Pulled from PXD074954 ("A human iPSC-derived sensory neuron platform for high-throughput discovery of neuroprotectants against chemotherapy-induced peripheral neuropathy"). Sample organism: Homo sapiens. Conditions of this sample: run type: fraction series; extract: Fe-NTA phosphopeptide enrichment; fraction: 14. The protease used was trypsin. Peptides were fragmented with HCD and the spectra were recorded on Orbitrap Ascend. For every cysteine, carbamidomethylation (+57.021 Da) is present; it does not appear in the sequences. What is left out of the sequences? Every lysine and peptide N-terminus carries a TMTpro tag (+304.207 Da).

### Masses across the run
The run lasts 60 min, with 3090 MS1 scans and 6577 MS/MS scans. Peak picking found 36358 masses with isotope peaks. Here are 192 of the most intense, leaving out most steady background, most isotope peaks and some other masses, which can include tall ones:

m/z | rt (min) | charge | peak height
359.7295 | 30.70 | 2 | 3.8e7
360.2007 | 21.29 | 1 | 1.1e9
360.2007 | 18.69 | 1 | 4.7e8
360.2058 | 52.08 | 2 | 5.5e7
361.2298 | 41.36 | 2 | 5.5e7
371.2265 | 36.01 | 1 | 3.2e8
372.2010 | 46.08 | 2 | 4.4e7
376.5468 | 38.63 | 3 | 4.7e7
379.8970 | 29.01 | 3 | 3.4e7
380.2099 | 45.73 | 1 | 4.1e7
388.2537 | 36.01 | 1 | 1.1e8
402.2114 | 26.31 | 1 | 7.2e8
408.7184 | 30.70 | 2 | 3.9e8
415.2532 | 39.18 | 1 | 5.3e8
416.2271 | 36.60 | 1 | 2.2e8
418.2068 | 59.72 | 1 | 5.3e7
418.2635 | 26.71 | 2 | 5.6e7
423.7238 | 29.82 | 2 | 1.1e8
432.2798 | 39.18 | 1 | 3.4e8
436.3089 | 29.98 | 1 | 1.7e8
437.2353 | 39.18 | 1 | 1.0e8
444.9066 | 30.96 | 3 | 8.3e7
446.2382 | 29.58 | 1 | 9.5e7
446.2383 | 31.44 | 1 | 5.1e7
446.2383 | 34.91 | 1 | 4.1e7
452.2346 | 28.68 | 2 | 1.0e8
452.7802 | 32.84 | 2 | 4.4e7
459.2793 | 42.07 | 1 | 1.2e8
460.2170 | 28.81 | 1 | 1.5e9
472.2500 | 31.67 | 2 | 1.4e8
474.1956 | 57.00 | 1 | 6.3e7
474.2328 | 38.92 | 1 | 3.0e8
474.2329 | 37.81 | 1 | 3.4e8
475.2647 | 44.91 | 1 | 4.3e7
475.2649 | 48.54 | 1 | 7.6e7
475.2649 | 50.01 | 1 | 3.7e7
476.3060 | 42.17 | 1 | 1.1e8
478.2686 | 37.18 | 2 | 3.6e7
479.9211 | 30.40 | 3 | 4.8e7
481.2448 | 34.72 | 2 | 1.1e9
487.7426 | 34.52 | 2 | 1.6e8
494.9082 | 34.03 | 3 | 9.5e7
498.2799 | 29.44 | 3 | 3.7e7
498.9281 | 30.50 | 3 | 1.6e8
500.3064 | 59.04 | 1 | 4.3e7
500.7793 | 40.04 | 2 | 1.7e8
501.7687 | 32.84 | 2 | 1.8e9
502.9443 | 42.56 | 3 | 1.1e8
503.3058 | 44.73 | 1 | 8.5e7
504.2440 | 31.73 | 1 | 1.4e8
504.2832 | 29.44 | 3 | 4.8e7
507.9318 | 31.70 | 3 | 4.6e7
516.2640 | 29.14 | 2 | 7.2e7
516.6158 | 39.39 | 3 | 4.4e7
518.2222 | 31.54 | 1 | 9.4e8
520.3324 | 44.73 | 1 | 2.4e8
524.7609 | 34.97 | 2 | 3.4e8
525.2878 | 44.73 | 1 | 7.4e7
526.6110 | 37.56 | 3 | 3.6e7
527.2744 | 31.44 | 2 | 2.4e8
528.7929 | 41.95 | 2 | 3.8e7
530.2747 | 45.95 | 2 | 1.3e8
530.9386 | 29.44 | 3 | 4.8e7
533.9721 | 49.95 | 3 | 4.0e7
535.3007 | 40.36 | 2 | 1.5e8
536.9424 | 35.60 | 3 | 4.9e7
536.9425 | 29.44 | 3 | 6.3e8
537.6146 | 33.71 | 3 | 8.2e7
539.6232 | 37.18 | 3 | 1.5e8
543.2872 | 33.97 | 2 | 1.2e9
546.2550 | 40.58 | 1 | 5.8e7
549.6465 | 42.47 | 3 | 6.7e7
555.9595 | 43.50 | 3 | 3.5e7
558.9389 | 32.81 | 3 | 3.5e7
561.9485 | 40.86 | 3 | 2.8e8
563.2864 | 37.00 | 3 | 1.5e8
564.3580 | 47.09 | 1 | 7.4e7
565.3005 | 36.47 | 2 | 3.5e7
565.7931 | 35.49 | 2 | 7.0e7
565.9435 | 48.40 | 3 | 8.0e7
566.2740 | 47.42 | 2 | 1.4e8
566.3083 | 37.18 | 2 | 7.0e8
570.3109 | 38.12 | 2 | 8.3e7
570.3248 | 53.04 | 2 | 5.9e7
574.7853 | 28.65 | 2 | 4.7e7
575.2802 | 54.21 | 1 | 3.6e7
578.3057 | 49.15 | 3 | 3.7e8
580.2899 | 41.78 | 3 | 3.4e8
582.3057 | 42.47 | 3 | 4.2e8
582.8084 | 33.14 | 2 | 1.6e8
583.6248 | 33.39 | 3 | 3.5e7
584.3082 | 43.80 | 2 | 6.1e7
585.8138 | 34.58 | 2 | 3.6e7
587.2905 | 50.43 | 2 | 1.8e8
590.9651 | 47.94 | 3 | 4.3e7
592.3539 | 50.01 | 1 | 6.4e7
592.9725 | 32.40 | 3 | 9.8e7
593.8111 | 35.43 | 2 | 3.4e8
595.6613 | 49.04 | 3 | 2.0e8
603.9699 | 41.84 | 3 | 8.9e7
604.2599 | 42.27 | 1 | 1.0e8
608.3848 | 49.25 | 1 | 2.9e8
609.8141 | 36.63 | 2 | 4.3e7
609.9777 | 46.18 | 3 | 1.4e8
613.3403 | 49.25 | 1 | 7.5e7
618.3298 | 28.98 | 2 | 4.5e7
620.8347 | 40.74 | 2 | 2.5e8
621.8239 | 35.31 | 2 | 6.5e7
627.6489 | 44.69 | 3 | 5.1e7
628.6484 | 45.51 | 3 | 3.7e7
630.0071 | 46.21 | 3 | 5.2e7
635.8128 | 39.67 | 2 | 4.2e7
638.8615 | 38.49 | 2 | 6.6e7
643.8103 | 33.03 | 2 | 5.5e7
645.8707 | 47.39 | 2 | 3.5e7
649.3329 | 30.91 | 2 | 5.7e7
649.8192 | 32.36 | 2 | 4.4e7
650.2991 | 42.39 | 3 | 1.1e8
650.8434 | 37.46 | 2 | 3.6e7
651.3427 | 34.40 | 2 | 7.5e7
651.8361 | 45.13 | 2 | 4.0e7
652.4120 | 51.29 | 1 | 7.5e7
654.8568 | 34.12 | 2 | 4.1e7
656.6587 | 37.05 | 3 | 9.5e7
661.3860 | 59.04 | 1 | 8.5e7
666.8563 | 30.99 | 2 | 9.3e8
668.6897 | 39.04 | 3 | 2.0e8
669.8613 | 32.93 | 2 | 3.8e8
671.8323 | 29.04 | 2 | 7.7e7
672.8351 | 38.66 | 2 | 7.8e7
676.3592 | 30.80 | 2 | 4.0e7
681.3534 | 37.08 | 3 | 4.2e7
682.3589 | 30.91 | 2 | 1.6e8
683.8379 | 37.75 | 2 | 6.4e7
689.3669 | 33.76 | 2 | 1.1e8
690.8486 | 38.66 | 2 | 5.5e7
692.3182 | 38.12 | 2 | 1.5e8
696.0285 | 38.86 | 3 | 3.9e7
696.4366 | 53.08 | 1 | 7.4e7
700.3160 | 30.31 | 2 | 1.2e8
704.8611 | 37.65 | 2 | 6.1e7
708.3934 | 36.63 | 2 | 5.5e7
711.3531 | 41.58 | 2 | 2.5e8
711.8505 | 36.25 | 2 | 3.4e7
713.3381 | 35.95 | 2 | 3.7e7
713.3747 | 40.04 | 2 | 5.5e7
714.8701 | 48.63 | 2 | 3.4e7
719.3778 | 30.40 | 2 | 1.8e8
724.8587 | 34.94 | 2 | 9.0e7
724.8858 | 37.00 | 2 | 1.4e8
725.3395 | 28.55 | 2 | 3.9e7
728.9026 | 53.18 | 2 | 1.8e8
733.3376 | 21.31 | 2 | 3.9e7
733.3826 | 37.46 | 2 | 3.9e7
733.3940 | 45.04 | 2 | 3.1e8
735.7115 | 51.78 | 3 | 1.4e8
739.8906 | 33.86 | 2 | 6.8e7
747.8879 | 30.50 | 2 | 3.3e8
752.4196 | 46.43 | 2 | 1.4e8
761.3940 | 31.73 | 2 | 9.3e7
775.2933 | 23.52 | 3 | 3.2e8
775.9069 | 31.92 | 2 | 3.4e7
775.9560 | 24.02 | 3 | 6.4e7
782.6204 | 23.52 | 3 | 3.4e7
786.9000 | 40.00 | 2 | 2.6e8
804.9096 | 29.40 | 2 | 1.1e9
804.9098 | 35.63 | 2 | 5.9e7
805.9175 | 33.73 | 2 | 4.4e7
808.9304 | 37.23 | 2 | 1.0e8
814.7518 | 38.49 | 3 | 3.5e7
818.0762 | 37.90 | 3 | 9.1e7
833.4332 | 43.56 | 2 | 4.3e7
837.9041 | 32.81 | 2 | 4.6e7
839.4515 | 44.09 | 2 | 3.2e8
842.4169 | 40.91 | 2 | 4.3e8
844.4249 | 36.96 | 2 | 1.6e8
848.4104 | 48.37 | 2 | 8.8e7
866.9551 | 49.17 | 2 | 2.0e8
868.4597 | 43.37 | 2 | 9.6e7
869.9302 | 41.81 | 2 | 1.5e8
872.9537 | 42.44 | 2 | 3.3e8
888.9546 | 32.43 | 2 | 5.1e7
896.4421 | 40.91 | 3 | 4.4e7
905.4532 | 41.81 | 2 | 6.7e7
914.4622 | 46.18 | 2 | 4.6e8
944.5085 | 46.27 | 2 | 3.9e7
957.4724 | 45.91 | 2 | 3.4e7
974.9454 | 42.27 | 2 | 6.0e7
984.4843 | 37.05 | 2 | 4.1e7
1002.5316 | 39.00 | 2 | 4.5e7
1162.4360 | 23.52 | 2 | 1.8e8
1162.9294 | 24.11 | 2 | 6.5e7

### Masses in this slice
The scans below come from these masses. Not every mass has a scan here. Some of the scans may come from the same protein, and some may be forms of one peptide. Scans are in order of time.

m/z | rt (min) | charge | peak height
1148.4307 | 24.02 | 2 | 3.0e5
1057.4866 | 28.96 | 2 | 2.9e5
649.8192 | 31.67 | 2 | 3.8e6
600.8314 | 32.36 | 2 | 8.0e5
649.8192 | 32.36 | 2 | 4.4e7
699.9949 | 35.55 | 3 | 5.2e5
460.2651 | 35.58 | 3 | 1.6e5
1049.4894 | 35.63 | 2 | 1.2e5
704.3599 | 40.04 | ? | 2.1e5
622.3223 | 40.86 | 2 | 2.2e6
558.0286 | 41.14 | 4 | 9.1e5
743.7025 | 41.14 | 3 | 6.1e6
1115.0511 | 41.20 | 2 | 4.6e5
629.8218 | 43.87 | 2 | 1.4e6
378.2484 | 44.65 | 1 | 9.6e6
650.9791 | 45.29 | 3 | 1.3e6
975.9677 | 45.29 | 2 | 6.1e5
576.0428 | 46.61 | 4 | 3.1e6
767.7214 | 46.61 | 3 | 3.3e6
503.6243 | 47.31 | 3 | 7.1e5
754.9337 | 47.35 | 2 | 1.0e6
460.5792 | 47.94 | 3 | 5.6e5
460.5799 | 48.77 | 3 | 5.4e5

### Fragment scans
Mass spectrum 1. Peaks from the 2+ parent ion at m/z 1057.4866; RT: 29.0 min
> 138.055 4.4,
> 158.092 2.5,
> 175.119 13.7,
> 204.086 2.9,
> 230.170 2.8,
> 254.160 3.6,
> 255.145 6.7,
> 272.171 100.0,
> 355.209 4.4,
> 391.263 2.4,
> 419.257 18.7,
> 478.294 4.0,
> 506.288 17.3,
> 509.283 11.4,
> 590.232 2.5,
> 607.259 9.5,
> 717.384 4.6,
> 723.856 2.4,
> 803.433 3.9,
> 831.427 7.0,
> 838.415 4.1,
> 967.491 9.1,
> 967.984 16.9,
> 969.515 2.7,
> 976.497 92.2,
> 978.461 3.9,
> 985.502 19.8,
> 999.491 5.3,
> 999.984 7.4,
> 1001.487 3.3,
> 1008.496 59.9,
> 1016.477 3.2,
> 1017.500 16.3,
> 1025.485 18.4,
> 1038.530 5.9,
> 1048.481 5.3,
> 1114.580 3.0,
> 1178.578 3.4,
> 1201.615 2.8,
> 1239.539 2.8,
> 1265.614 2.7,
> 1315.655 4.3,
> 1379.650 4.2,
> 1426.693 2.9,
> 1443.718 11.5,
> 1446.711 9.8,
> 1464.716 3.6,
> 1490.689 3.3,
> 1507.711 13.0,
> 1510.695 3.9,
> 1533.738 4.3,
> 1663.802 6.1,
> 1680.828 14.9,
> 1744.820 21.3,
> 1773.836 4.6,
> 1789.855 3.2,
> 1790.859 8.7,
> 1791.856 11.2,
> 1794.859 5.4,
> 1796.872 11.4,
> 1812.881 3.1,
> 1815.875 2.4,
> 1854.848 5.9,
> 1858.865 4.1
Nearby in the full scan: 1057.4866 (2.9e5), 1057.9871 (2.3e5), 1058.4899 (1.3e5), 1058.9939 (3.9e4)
Assignments:
ion	m/z
y1 +R	175.119
y2 +P	272.171
y5 +PGT[+79.9663]	607.259
b1 +N	419.257
b2 +S	506.288
b4 +PN	717.384
b5 +N	831.427
b6 +M[+15.9949]	978.461
b8 +SL	1178.578
b9 +S	1265.614
b10 +N	1379.650
b11 +Q	1507.711
y1-NH3	158.092
y2-H2O	254.160
y2-NH3	255.145
y3-H3PO4	355.209
y5-H3PO4	509.283
y5-NH3	590.232
y8-H3PO4	838.415
y10-H3PO4	1038.530
y14-H3PO4	1510.695
b8-CH4SO	1114.580
b9-CH4SO	1201.615
b10-CH4SO	1315.655
b11-CH4SO	1443.718
b11-NH3	1490.689
b14-H3PO4	1744.820
a1	391.263
a2	478.294
a5	803.433
precursor-H3PO4++	1008.496
precursor-CH4SO++	1025.485
precursor-H2O++	1048.481
Suggested sequence: NSPNNM[+15.9949]SLSNQPGT[+79.9663]PR
Posterior probability: 0.99
Other candidates: none close
Protein: Single-stranded DNA-binding protein 2 (SSBP2, P81877)

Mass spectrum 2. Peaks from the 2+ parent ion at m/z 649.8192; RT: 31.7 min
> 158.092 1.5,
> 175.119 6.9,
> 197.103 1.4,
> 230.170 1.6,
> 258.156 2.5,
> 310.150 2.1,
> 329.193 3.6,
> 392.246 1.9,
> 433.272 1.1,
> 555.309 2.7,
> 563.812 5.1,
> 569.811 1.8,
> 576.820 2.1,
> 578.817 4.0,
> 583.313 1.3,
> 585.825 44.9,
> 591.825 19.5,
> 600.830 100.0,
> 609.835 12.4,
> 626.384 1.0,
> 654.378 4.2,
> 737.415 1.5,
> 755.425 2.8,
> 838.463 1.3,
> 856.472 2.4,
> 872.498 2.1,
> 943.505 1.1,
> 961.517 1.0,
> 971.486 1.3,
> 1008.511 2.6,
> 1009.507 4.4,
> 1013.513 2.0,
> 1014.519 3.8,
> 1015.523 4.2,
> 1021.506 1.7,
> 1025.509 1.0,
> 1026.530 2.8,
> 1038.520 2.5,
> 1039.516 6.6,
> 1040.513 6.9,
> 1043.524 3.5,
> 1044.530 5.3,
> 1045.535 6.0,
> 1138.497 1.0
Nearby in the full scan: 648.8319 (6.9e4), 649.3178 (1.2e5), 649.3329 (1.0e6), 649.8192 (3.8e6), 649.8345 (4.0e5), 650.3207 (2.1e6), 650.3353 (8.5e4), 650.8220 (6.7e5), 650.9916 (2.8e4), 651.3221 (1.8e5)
Assignments:
ion	m/z
y1 +R	175.119
b1 +S	392.246
b2 +Y	555.309
b3 +V	654.378
b4 +T	755.425
b5 +T	856.472
b6 +S	943.505
y1-NH3	158.092
y2-H3PO4	258.156
b4-H2O	737.415
b5-H2O	838.463
a3	626.384
precursor-H3PO4++	600.830
Suggested sequence: SYVTTST[+79.9663]R
Posterior probability: 0.95
Other candidates: none close
Protein: Vimentin (VIM, P08670)

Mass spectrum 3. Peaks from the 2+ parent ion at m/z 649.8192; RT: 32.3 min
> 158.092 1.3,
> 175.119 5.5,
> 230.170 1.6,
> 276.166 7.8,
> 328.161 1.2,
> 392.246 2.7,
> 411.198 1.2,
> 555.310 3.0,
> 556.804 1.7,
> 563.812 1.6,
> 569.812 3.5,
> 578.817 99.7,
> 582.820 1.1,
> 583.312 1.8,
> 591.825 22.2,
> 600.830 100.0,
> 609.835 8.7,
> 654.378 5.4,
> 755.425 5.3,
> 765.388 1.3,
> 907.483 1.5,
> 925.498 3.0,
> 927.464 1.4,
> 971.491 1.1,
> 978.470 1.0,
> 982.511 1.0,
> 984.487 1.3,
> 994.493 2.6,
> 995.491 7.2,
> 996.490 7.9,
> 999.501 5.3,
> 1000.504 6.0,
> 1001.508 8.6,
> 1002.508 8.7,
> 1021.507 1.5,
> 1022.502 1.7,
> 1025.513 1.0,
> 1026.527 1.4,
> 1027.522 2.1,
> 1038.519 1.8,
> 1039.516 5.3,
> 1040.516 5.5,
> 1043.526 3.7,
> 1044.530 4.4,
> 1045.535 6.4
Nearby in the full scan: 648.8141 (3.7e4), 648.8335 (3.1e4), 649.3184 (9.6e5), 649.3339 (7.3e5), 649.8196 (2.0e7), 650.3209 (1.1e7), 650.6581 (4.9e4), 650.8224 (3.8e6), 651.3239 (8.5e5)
The same precursor as scan 2. A modification may sit on another residue here, which would move the fragments between the two sites. Recurring here: that scan's b1, b2, b3, b4 and y1.
Assignments:
ion	m/z
y1 +R	175.119
y2 +T	276.166
b1 +S	392.246
b2 +Y	555.310
b3 +V	654.378
b4 +T	755.425
y1-NH3	158.092
b6-H3PO4	925.498
precursor-H3PO4++	600.830
Suggested sequence: SYVTTS[+79.9663]TR
Posterior probability: 0.75
Other candidates: SYVTT[+79.9663]STR - 0.20
Protein: Vimentin (VIM, P08670)

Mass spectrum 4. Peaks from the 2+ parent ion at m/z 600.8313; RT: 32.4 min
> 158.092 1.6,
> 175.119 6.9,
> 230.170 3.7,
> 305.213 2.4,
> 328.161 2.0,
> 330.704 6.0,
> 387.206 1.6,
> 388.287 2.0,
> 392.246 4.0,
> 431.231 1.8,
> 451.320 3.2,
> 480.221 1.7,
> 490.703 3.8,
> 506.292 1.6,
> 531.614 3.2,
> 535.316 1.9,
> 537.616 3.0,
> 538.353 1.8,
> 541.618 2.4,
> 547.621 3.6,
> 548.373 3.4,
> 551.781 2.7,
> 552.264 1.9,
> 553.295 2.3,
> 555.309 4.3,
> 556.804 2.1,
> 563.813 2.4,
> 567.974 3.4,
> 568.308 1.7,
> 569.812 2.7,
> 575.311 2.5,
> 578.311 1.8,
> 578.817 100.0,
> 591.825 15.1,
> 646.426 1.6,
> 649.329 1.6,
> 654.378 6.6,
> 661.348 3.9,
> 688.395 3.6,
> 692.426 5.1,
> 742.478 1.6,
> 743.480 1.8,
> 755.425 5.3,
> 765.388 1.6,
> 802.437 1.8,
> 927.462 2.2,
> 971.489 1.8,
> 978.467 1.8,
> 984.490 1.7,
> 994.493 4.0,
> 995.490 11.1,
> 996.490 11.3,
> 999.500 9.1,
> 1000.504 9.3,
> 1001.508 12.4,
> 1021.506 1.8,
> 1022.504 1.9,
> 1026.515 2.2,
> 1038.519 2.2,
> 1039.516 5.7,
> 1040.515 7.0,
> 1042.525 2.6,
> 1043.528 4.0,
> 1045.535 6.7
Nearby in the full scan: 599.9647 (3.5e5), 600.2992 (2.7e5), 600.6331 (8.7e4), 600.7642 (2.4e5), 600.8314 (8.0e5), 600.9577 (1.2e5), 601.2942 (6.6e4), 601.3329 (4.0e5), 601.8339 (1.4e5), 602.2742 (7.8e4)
Assignments:
ion	m/z
y1 +R	175.119
b1 +S	392.246
b2 +Y	555.309
b3 +V	654.378
b4 +T	755.425
y1-NH3	158.092
y3-NH3	328.161
precursor-H2O++	591.825
intact tag	305.213
Suggested sequence: SYVTTS[-18.0106]TR
Posterior probability: 0.25
Other candidates: SYVTTST[-18.0106]R - 0.10
Protein: Vimentin (VIM, P08670), if the peptide is right

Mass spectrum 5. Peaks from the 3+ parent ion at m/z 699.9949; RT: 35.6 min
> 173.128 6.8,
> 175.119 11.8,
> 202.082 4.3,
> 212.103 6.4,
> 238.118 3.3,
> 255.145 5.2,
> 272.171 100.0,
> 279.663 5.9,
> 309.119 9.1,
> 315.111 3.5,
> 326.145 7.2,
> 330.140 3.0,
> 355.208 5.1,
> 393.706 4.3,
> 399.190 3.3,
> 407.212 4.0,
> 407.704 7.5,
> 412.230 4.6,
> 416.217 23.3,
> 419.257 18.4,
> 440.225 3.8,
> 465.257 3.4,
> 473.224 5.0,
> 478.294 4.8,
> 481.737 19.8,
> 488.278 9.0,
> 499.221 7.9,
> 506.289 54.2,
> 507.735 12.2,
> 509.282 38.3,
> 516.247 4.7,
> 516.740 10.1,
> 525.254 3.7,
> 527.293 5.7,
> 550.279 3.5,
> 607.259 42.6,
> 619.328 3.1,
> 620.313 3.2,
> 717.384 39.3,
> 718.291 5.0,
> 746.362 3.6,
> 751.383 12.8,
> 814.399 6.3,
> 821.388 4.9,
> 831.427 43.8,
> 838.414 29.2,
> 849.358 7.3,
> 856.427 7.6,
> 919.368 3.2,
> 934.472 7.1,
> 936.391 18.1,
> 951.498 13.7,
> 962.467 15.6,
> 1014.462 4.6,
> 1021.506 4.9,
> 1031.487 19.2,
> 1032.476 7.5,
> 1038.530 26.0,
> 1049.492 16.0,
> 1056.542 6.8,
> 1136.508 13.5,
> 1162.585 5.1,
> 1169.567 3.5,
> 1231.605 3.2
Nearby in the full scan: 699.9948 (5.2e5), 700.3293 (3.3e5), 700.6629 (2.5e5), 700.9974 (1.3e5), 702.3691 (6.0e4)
Compared with scan 1, the neutral mass is about 16.00 Da lighter. Recurring here: scan 1's b1, b2, b4, b5, y1, y2 and y5. Moved by the same mass: that scan's b6 to 962.467, b8 to 1162.585.
Assignments:
ion	m/z
y1 +R	175.119
y2 +P	272.171
y5 +PGT[+79.9663]	607.259
y7 +NQ	849.358
y8 +S	936.391
y10 +SL	1136.508
b1 +N	419.257
b2 +S	506.289
b4 +PN	717.384
b5 +N	831.427
b6 +M	962.467
b7 +S	1049.492
b8 +L	1162.585
y2-NH3	255.145
y3-H3PO4	355.208
y4-H3PO4	412.230
y5-H3PO4	509.282
y6-NH3	718.291
y7-H3PO4	751.383
y8-H3PO4	838.414
y8-NH3	919.368
y9-H3PO4	951.498
y10-H3PO4	1038.530
y11-H3PO4	1169.567
b2-H2O	488.278
b5-NH3	814.399
b7-H2O	1031.487
b7-NH3	1032.476
b9-H2O	1231.605
a2	478.294
a6	934.472
a7	1021.506
int SN	202.082
int PN	212.103
int PNN	326.145
int SNQ	330.140
Suggested sequence: NSPNNMSLSNQPGT[+79.9663]PR
Posterior probability: 0.99
Other candidates: none close
Protein: Single-stranded DNA-binding protein 2 (SSBP2, P81877)

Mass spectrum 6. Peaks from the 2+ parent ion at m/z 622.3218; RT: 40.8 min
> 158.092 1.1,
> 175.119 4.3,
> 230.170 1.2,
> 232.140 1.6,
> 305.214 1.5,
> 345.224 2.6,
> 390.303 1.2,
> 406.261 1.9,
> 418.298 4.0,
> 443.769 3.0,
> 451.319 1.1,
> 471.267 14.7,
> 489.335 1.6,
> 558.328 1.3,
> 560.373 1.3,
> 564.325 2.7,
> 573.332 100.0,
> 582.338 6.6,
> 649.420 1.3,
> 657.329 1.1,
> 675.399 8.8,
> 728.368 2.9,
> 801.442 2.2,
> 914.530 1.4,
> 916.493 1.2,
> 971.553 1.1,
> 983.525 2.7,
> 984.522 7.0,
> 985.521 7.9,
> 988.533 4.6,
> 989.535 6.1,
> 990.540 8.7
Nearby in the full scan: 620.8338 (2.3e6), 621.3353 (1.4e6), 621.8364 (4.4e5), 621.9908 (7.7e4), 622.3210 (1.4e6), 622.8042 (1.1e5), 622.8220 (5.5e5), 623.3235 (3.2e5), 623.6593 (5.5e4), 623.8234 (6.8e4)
Assignments:
ion	m/z
y1 +R	175.119
y2 +G	232.140
y3 +L	345.224
b1 +L	418.298
b2 +A	489.335
b3 +A	560.373
b4 +D	675.399
y1-NH3	158.092
y5-H3PO4	471.267
y7-H3PO4	657.329
y8-H3PO4	728.368
b6-H3PO4	801.442
b7-H3PO4	914.530
b8-H3PO4	971.553
a1	390.303
precursor-H3PO4++	573.332
intact tag	305.214
Suggested sequence: LAADGS[+79.9663]LGR
Posterior probability: 0.99
Other candidates: none close
Protein: Ras and Rab interactor 1 (RIN1, Q13671)

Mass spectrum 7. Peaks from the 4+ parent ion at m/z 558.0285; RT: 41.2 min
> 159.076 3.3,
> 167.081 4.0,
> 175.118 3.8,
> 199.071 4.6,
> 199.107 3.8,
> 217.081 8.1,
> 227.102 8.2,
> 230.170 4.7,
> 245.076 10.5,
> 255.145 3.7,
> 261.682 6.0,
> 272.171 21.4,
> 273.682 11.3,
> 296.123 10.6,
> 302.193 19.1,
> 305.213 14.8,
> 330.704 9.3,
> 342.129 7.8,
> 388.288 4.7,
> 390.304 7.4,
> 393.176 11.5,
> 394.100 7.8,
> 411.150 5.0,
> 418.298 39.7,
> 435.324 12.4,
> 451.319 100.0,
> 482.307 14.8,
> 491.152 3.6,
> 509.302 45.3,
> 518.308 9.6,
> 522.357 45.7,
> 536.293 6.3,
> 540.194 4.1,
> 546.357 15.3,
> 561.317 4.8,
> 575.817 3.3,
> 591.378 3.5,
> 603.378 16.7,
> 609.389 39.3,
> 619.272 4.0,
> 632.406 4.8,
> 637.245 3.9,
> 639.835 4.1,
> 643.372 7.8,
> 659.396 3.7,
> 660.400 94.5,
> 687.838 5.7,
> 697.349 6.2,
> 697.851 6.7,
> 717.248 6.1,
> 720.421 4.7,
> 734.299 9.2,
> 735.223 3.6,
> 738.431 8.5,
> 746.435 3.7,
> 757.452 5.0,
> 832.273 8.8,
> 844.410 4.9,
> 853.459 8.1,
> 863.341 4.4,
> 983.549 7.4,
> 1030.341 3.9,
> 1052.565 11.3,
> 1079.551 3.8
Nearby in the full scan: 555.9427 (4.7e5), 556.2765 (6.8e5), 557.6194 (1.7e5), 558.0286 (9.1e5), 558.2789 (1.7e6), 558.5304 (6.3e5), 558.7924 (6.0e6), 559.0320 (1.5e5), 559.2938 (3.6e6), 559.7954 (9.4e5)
Assignments:
ion	m/z
y1 +K	451.319
y2 +A	522.357
y2++	261.682
y3 +S	609.389
y4 +E	738.431
y5 +D	853.459
y7 +PE	1079.551
b1 +L	418.298
b2 +Q	546.357
b3 +G	603.378
b4 +G	660.400
b5 +P	757.452
b7 +PE	983.549
y3-H2O	591.378
y4-H2O	720.421
y10-H3PO4++	687.838
b4-NH3	643.372
b8-H3PO4	1052.565
a1	390.304
a4	632.406
int SA	159.076
int ES-H2O	199.071
int PE-CO	199.107
int ES	217.081
int PE	227.102
int ED	245.076
int PED	342.129
int PES[+79.9663]	394.100
int PPES[+79.9663]	491.152
int PPES[+79.9663]PE	717.248
int PES[+79.9663]PED	735.223
intact tag	305.213
Suggested sequence: LQGGPPES[+79.9663]PEDESAK
Posterior probability: 0.99
Other candidates: none close
Protein: Leucine rich adaptor protein 1 (LURAP1, Q96LR2)

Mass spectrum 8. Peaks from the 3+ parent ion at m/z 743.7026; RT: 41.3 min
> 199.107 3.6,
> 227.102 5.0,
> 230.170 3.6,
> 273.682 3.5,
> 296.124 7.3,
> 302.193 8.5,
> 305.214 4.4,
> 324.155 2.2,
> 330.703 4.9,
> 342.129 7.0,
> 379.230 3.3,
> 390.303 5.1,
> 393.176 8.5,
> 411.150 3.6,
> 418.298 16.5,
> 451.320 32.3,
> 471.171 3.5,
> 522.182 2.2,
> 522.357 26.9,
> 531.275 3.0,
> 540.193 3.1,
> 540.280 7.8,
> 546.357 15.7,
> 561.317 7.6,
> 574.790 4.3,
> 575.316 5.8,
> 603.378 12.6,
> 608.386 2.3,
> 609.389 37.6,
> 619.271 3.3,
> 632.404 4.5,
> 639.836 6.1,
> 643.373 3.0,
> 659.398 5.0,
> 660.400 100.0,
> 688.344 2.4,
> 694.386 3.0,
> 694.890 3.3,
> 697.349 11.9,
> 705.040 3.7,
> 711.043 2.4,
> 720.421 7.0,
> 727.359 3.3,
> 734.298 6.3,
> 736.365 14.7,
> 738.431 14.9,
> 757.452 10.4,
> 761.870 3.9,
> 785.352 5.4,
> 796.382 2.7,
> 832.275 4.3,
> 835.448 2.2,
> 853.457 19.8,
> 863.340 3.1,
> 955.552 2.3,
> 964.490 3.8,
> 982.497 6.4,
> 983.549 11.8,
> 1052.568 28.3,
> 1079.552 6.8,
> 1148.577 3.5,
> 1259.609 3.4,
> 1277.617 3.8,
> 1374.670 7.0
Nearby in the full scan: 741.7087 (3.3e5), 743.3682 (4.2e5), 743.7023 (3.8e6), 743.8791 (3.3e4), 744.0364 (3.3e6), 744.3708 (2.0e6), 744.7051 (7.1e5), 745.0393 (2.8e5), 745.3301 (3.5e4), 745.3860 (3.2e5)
The same neutral mass as scan 7, in a different charge state and at about the same time. Recurring here: scan 7's b5, b7, y1, y2, y3, y4, y5 and y7.
Assignments:
ion	m/z
y1 +K	451.320
y2 +A	522.357
y3 +S	609.389
y4 +E	738.431
y5 +D	853.457
y6 +E	982.497
y7 +P	1079.552
y7++	540.280
y11++	785.352
b1 +L	418.298
b2 +Q	546.357
b3 +G	603.378
b4 +G	660.400
b5 +P	757.452
b7 +PE	983.549
y4-H2O	720.421
y5-H2O	835.448
y6-H2O	964.490
y7-H2O++	531.275
y8-H3PO4	1148.577
y8-H3PO4++	574.790
y9-H3PO4	1277.617
y10-H3PO4	1374.670
y11-H3PO4++	736.365
b4-NH3	643.373
b8-H3PO4	1052.568
a1	390.303
a4	632.404
a7	955.552
precursor-H3PO4+++	711.043
int PE-CO	199.107
int PE	227.102
int PPE	324.155
int PED	342.129
int PEDE	471.171
intact tag	305.214
Suggested sequence: LQGGPPES[+79.9663]PEDESAK
Posterior probability: 0.99
Other candidates: none close
Protein: Leucine rich adaptor protein 1 (LURAP1, Q96LR2)

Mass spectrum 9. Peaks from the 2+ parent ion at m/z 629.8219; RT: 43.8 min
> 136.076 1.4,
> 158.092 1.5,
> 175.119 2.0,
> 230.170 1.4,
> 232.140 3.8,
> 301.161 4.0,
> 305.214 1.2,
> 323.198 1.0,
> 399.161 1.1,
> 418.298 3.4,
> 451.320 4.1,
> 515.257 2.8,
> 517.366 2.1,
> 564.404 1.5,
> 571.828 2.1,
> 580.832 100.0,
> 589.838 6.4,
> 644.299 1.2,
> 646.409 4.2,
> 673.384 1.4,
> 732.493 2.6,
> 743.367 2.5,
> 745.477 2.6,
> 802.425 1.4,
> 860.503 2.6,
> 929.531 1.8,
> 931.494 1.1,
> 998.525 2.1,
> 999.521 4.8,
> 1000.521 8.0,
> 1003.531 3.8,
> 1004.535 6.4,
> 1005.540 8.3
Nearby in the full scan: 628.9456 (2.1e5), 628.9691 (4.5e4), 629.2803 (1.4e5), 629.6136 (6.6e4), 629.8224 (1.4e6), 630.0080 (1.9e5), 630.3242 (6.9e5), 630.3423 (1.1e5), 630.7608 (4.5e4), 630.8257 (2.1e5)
Assignments:
ion	m/z
y1 +R	175.119
y2 +G	232.140
b1 +L	418.298
b2 +V	517.366
b3 +E	646.409
b4 +V	745.477
b5 +D	860.503
y1-NH3	158.092
y3-H3PO4	301.161
y5-H3PO4	515.257
y6-H3PO4	644.299
y7-H3PO4	743.367
b6-H3PO4	929.531
precursor-H3PO4++	580.832
intact tag	305.214
Suggested sequence: LVEVDS[+79.9663]GR
Posterior probability: 0.99
Other candidates: none close
Protein: Lamin-B1 (LMNB1, P20700)

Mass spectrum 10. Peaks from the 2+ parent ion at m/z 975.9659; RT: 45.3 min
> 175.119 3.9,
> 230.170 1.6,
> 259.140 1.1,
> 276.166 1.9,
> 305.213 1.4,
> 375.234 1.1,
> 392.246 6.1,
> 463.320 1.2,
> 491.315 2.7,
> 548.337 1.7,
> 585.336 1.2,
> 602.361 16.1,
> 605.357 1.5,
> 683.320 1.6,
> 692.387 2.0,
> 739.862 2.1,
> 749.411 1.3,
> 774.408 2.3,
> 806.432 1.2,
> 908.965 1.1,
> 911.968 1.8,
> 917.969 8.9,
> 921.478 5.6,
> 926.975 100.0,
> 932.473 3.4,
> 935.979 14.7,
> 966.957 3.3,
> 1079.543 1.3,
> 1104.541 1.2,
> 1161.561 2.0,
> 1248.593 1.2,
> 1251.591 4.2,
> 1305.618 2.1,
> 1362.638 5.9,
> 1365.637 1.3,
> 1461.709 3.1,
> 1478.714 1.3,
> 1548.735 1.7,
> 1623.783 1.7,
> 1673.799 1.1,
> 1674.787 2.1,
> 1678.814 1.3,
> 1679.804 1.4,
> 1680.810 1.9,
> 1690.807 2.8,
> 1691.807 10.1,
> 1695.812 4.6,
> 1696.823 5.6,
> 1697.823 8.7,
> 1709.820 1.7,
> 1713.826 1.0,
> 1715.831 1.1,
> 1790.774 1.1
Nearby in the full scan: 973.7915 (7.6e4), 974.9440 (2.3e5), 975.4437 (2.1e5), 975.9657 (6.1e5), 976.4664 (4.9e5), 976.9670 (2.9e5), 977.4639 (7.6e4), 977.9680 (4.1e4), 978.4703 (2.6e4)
Assignments:
ion	m/z
y1 +R	175.119
y2 +T	276.166
y3 +V	375.234
y5 +NL	602.361
y7 +GD	774.408
y8 +F	921.478
b1 +S	392.246
b2 +V	491.315
b3 +G	548.337
b4 +G	605.357
b5 +S	692.387
b6 +G	749.411
b7 +G	806.432
y2-NH3	259.140
y5-NH3	585.336
y11-H3PO4	1104.541
y12-H3PO4	1161.561
y13-H3PO4	1248.593
y14-H3PO4	1305.618
y15-H3PO4	1362.638
y16-H3PO4	1461.709
b9-H3PO4	932.473
b10-H3PO4	1079.543
b12-H3PO4	1251.591
b13-H3PO4	1365.637
b14-H3PO4	1478.714
a2	463.320
precursor-H3PO4++	926.975
precursor-H2O++	966.957
intact tag	305.213
Suggested sequence: SVGGSGGGS[+79.9663]FGDNLVTR
Posterior probability: 0.99
Other candidates: none close
Protein: Prelamin-A/C (LMNA, P02545)

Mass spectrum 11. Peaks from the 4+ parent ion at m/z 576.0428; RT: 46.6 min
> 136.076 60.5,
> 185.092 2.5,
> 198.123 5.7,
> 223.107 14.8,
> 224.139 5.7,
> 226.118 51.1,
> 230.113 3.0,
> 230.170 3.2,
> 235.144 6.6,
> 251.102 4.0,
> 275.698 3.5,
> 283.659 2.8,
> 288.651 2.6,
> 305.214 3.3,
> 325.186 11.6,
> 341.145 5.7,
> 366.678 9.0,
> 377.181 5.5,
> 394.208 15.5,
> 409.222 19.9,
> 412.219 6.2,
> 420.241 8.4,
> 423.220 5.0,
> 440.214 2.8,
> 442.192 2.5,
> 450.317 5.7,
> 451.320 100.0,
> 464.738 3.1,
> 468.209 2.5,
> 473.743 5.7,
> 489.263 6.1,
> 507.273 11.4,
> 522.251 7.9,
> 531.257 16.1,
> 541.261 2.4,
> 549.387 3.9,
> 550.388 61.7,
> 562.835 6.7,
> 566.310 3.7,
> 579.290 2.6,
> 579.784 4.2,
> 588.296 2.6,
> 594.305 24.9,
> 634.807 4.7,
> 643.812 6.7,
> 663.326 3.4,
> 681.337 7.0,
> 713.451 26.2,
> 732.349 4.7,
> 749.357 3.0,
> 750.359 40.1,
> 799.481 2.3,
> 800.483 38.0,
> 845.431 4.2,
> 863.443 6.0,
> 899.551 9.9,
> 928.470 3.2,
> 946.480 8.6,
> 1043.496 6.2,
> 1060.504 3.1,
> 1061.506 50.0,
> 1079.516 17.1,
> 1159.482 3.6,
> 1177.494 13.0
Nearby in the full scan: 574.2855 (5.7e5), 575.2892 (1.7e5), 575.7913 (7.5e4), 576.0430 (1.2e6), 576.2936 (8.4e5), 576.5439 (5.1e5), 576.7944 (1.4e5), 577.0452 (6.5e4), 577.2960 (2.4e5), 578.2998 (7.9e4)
Assignments:
ion	m/z
y1 +K	451.320
y2 +V	550.388
y2++	275.698
y3 +Y	713.451
y4 +S	800.483
y5 +V	899.551
y7++ +PQ	562.835
b1 +D	420.241
b2 +S	507.273
b3 +S	594.305
b4 +S	681.337
b8	1177.494
y12-H2O++	845.431
b2-H2O	489.263
b4-H2O	663.326
b5-H3PO4	750.359
b6-H3PO4	863.443
b8-H3PO4	1079.516
b8-H2O	1159.482
a3	566.310
int PQ-CO	198.123
int SY-CO	223.107
int PQ	226.118
int SY	251.102
int PQV	325.186
int DPQ	341.145
int PQVS	412.219
int DPQV	440.214
int TDPQ	442.192
imm Y	136.076
intact tag	305.214
Suggested sequence: DSSSS[+79.9663]LTDPQVSYVK
Posterior probability: 0.85
Other candidates: DSSSSLT[+79.9663]DPQVSYVK - 0.05; DSSS[+79.9663]SLTDPQVSYVK - 0.05
Protein: FERM, ARHGEF and pleckstrin domain-containing protein 2 (FARP2, O94887)

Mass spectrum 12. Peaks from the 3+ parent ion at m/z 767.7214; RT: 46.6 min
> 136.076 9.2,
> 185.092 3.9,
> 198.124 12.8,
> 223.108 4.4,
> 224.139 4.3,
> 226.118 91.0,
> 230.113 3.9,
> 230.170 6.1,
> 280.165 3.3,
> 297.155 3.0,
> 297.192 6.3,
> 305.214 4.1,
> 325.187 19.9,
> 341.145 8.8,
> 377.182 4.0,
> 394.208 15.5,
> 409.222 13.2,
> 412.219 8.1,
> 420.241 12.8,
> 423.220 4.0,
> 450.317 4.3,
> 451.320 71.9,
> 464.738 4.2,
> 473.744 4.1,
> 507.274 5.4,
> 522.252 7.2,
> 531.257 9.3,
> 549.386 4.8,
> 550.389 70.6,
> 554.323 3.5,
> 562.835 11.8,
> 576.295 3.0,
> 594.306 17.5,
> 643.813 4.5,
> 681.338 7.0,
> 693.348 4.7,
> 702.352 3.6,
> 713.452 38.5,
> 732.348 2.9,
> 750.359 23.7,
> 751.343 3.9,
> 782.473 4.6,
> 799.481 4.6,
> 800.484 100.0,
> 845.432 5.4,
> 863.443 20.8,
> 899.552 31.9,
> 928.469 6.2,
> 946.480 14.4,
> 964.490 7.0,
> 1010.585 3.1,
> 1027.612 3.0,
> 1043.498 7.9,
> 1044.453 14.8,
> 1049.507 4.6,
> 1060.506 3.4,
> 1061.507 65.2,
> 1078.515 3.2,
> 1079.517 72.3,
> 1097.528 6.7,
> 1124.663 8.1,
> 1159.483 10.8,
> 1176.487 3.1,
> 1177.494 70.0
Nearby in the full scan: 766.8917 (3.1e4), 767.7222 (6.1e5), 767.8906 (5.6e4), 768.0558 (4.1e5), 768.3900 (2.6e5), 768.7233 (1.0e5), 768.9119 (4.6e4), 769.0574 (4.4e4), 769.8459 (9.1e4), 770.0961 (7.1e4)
The same neutral mass as scan 11, in a different charge state and at about the same time. The peaks in common include scan 11's b4, b8, y1, y2, y3, y4, y5 and y7++.
Assignments:
ion	m/z
y1 +K	451.320
y2 +V	550.389
y3 +Y	713.452
y4 +S	800.484
y5 +V	899.552
y6 +Q	1027.612
y7 +P	1124.663
y7++	562.835
b1 +D	420.241
b2 +S	507.274
b3 +S	594.306
b4 +S	681.338
b8	1177.494
y4-H2O	782.473
y6-NH3	1010.585
y7-NH3++	554.323
y12-H2O++	845.432
b3-H2O	576.295
b5-H3PO4	750.359
b6-H3PO4	863.443
b7-H3PO4	964.490
b7-H2O	1044.453
b8-H3PO4	1079.517
b8-H2O	1159.483
int PQ-CO	198.124
int PQ	226.118
int PQV	325.187
int DPQ	341.145
int PQVS	412.219
imm Y	136.076
intact tag	305.214
Suggested sequence: DSSSS[+79.9663]LTDPQVSYVK
Posterior probability: 0.95
Other candidates: none close
Protein: FERM, ARHGEF and pleckstrin domain-containing protein 2 (FARP2, O94887)

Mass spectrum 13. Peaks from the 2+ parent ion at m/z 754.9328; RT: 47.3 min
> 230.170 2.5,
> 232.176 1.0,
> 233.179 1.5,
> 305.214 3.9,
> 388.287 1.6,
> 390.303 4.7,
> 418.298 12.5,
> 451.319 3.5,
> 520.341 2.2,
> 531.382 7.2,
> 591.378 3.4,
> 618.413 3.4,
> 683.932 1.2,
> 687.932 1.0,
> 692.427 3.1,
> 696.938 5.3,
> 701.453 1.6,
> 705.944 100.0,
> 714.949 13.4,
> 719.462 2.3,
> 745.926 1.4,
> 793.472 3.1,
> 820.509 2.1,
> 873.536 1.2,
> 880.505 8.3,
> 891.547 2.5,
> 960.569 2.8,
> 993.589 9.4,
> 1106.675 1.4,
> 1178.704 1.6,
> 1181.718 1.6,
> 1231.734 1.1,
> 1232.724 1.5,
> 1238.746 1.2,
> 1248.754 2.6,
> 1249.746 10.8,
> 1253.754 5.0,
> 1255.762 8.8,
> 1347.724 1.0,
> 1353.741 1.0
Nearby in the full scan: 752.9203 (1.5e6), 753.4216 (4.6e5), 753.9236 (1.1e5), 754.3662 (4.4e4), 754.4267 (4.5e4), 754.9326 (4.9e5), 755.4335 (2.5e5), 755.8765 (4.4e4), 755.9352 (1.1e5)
Assignments:
ion	m/z
y1 +K	451.319
b1 +I	418.298
b2 +I	531.382
b3 +S	618.413
b4 +T	719.462
b5 +T	820.509
b6 +A	891.547
y2-H3PO4	520.341
y3-H3PO4	591.378
y4-H3PO4	692.427
y5-H3PO4	793.472
y6-H3PO4	880.505
y7-H3PO4	993.589
b4-H2O	701.453
b6-H2O	873.536
b7-H3PO4	960.569
a1	390.303
precursor-H3PO4++	705.944
precursor-H2O++	745.926
intact tag	305.214
Suggested sequence: IISTTAS[+79.9663]K
Posterior probability: 0.99
Other candidates: none close
Protein: Vesicle-associated membrane protein-associated protein B/C (VAPB, O95292)

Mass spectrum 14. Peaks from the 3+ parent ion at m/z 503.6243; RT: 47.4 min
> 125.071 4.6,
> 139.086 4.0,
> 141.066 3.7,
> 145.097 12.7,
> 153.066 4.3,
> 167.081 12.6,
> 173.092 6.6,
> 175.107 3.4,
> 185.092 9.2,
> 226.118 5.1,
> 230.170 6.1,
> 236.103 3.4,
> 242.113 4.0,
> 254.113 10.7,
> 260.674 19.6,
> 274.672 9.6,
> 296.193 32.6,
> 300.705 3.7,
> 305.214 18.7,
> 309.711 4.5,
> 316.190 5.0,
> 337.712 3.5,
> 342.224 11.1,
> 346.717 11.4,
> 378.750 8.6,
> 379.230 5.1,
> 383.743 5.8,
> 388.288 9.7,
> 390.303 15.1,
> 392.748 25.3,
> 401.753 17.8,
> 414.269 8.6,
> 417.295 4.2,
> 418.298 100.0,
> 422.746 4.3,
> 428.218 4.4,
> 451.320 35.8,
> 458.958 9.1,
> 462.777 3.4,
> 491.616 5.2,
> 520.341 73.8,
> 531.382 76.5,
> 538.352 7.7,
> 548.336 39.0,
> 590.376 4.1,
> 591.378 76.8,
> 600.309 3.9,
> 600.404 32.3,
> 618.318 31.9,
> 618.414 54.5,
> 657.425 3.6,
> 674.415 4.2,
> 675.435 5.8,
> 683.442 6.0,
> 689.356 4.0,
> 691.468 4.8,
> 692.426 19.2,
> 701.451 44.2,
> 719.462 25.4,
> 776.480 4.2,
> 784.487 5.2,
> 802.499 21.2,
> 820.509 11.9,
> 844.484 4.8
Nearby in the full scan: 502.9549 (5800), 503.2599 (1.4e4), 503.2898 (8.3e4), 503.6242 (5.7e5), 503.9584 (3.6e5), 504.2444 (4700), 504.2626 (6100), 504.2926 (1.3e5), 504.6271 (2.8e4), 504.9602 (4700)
The same neutral mass as scan 13, in a different charge state and at about the same time. The peaks in common include scan 13's b1, b2, b3, b4, b5 and y1.
Assignments:
ion	m/z
y1 +K	451.320
y2 +S[+79.9663]	618.318
y3 +A	689.356
b1 +I	418.298
b2 +I	531.382
b3 +S	618.414
b4 +T	719.462
b5 +T	820.509
y2-H3PO4	520.341
y2-H2O	600.309
y2-H3PO4++	260.674
y3-H3PO4	591.378
y3-H3PO4++	296.193
y4-H3PO4	692.426
y4-H3PO4++	346.717
b3-H2O	600.404
b4-H2O	701.451
b5-H2O	802.499
a1	390.303
a4	691.468
int TA-CO	145.097
int TA	173.092
intact tag	305.214
Suggested sequence: IISTTAS[+79.9663]K
Posterior probability: 0.99
Other candidates: none close
Protein: Vesicle-associated membrane protein-associated protein B/C (VAPB, O95292)

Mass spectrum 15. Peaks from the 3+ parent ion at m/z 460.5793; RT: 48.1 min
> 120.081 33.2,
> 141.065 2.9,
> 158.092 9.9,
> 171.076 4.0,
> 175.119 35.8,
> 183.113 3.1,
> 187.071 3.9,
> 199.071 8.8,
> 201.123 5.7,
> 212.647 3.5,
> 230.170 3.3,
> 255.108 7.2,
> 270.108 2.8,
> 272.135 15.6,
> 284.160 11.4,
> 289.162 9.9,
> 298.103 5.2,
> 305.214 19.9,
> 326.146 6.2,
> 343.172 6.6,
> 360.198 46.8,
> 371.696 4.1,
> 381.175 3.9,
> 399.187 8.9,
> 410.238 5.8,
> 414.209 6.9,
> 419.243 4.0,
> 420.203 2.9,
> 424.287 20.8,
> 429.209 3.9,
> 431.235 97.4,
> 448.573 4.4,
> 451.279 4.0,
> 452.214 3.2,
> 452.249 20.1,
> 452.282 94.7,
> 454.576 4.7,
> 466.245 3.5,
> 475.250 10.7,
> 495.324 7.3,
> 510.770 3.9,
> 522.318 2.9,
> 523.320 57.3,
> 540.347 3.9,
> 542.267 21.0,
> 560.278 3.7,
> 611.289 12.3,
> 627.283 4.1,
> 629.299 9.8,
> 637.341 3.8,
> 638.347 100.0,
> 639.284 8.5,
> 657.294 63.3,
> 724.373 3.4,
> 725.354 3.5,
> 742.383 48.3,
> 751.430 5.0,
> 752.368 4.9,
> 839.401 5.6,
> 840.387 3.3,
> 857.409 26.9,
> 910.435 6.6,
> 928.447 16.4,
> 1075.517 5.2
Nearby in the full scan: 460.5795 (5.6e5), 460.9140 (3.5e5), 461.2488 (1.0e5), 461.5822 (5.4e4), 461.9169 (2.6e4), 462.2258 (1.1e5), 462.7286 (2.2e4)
Assignments:
ion	m/z
y1 +R	175.119
y2 +N	289.162
y3 +A	360.198
y4 +A	431.235
y5 +E	560.278
y6 +S[-18.0106]	629.299
y7 +L	742.383
y7++	371.696
y8 +D	857.409
y8++	429.209
y9 +A	928.447
b1 +F	452.282
b2 +A	523.320
b3 +D	638.347
b4 +L	751.430
y1-NH3	158.092
y2-NH3	272.135
y3-NH3	343.172
y4-NH3	414.209
y5-H2O	542.267
y6-H2O	611.289
y7-H2O	724.373
y7-NH3	725.354
y8-H2O	839.401
y8-NH3	840.387
y8-H2O++	420.203
y9-H2O	910.435
a1	424.287
a2	495.324
precursor-H2O+++	454.576
int S[-18.0106]E-CO	171.076
int LS[-18.0106]	183.113
int AD	187.071
int S[-18.0106]E	199.071
int S[-18.0106]EA	270.108
imm F	120.081
intact tag	305.214
Suggested sequence: FADLS[-18.0106]EAANR
Posterior probability: 0.90
Other candidates: none close
Protein: Vimentin (VIM, P08670)

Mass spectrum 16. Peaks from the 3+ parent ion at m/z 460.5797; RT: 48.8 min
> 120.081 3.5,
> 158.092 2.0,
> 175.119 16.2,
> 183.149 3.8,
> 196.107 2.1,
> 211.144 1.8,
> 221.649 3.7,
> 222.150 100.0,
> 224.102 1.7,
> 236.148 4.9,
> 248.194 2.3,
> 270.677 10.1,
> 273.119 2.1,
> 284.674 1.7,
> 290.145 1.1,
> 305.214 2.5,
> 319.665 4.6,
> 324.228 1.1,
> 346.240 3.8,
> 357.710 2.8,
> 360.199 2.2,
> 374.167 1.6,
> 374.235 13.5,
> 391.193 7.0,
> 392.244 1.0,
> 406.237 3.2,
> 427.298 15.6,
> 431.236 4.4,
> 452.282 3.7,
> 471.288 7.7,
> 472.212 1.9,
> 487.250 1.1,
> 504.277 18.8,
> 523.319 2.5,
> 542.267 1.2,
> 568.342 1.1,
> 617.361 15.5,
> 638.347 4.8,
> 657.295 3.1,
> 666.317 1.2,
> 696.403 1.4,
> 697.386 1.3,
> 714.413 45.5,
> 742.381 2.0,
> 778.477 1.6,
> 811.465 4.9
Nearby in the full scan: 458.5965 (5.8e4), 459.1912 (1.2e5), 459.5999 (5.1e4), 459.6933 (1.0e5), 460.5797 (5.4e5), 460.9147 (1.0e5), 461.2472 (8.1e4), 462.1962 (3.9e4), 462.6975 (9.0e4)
Assignments:
ion	m/z
y1 +R	175.119
y3 +AN	360.199
y4 +A	431.236
y7 +LS[-18.0106]E	742.381
b1 +F	452.282
b2 +A	523.319
b3 +D	638.347
y1-NH3	158.092
y5-H2O	542.267
imm F	120.081
intact tag	305.214
Suggested sequence: FADLS[-18.0106]EAANR
Posterior probability: 0.35
Other candidates: none close
Protein: Vimentin (VIM, P08670), if the peptide is right

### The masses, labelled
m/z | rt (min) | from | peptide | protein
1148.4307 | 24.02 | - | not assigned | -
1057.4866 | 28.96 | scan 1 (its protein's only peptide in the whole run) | NSPNNM[+15.9949]SLSNQPGT[+79.9663]PR | SSBP2 (rests on one peptide)
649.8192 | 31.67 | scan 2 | SYVTTST[+79.9663]R | VIM
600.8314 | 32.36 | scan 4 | SYVTTS[-18.0106]TR (only a guess) | VIM, if the peptide is right
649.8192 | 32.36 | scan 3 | SYVTTS[+79.9663]TR (site uncertain) | VIM
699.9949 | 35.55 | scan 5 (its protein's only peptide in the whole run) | NSPNNMSLSNQPGT[+79.9663]PR | SSBP2 (rests on one peptide)
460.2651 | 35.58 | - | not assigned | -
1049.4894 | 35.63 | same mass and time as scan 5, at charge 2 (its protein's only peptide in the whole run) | NSPNNMSLSNQPGT[+79.9663]PR | SSBP2 (rests on one peptide)
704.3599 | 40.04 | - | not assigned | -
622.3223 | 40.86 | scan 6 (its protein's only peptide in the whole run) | LAADGS[+79.9663]LGR | RIN1 (rests on one peptide)
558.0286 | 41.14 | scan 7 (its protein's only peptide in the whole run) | LQGGPPES[+79.9663]PEDESAK | LURAP1 (rests on one peptide)
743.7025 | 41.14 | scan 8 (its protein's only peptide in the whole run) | LQGGPPES[+79.9663]PEDESAK | LURAP1 (rests on one peptide)
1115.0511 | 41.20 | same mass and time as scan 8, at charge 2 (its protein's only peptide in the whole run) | LQGGPPES[+79.9663]PEDESAK | LURAP1 (rests on one peptide)
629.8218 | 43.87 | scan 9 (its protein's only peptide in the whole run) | LVEVDS[+79.9663]GR | LMNB1 (rests on one peptide)
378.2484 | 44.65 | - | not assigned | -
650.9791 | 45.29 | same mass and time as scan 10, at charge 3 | SVGGSGGGS[+79.9663]FGDNLVTR | LMNA
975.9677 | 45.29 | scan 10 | SVGGSGGGS[+79.9663]FGDNLVTR | LMNA
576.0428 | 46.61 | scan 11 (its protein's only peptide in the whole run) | DSSSS[+79.9663]LTDPQVSYVK (site uncertain) | FARP2 (rests on one peptide)
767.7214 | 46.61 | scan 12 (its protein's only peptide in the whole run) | DSSSS[+79.9663]LTDPQVSYVK | FARP2 (rests on one peptide)
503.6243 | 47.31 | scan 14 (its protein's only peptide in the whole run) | IISTTAS[+79.9663]K | VAPB (rests on one peptide)
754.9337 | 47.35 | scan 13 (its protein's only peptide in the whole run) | IISTTAS[+79.9663]K | VAPB (rests on one peptide)
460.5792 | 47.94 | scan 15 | FADLS[-18.0106]EAANR | VIM
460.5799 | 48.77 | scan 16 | FADLS[-18.0106]EAANR (only a guess) | VIM, if the peptide is right

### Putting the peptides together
- Scans 2, 3 and 15: 2 peptides of Vimentin (VIM, P08670). These scans cover residues 29-36 and 295-304 of its 466 residues. Scans 4 and 16 may belong here too.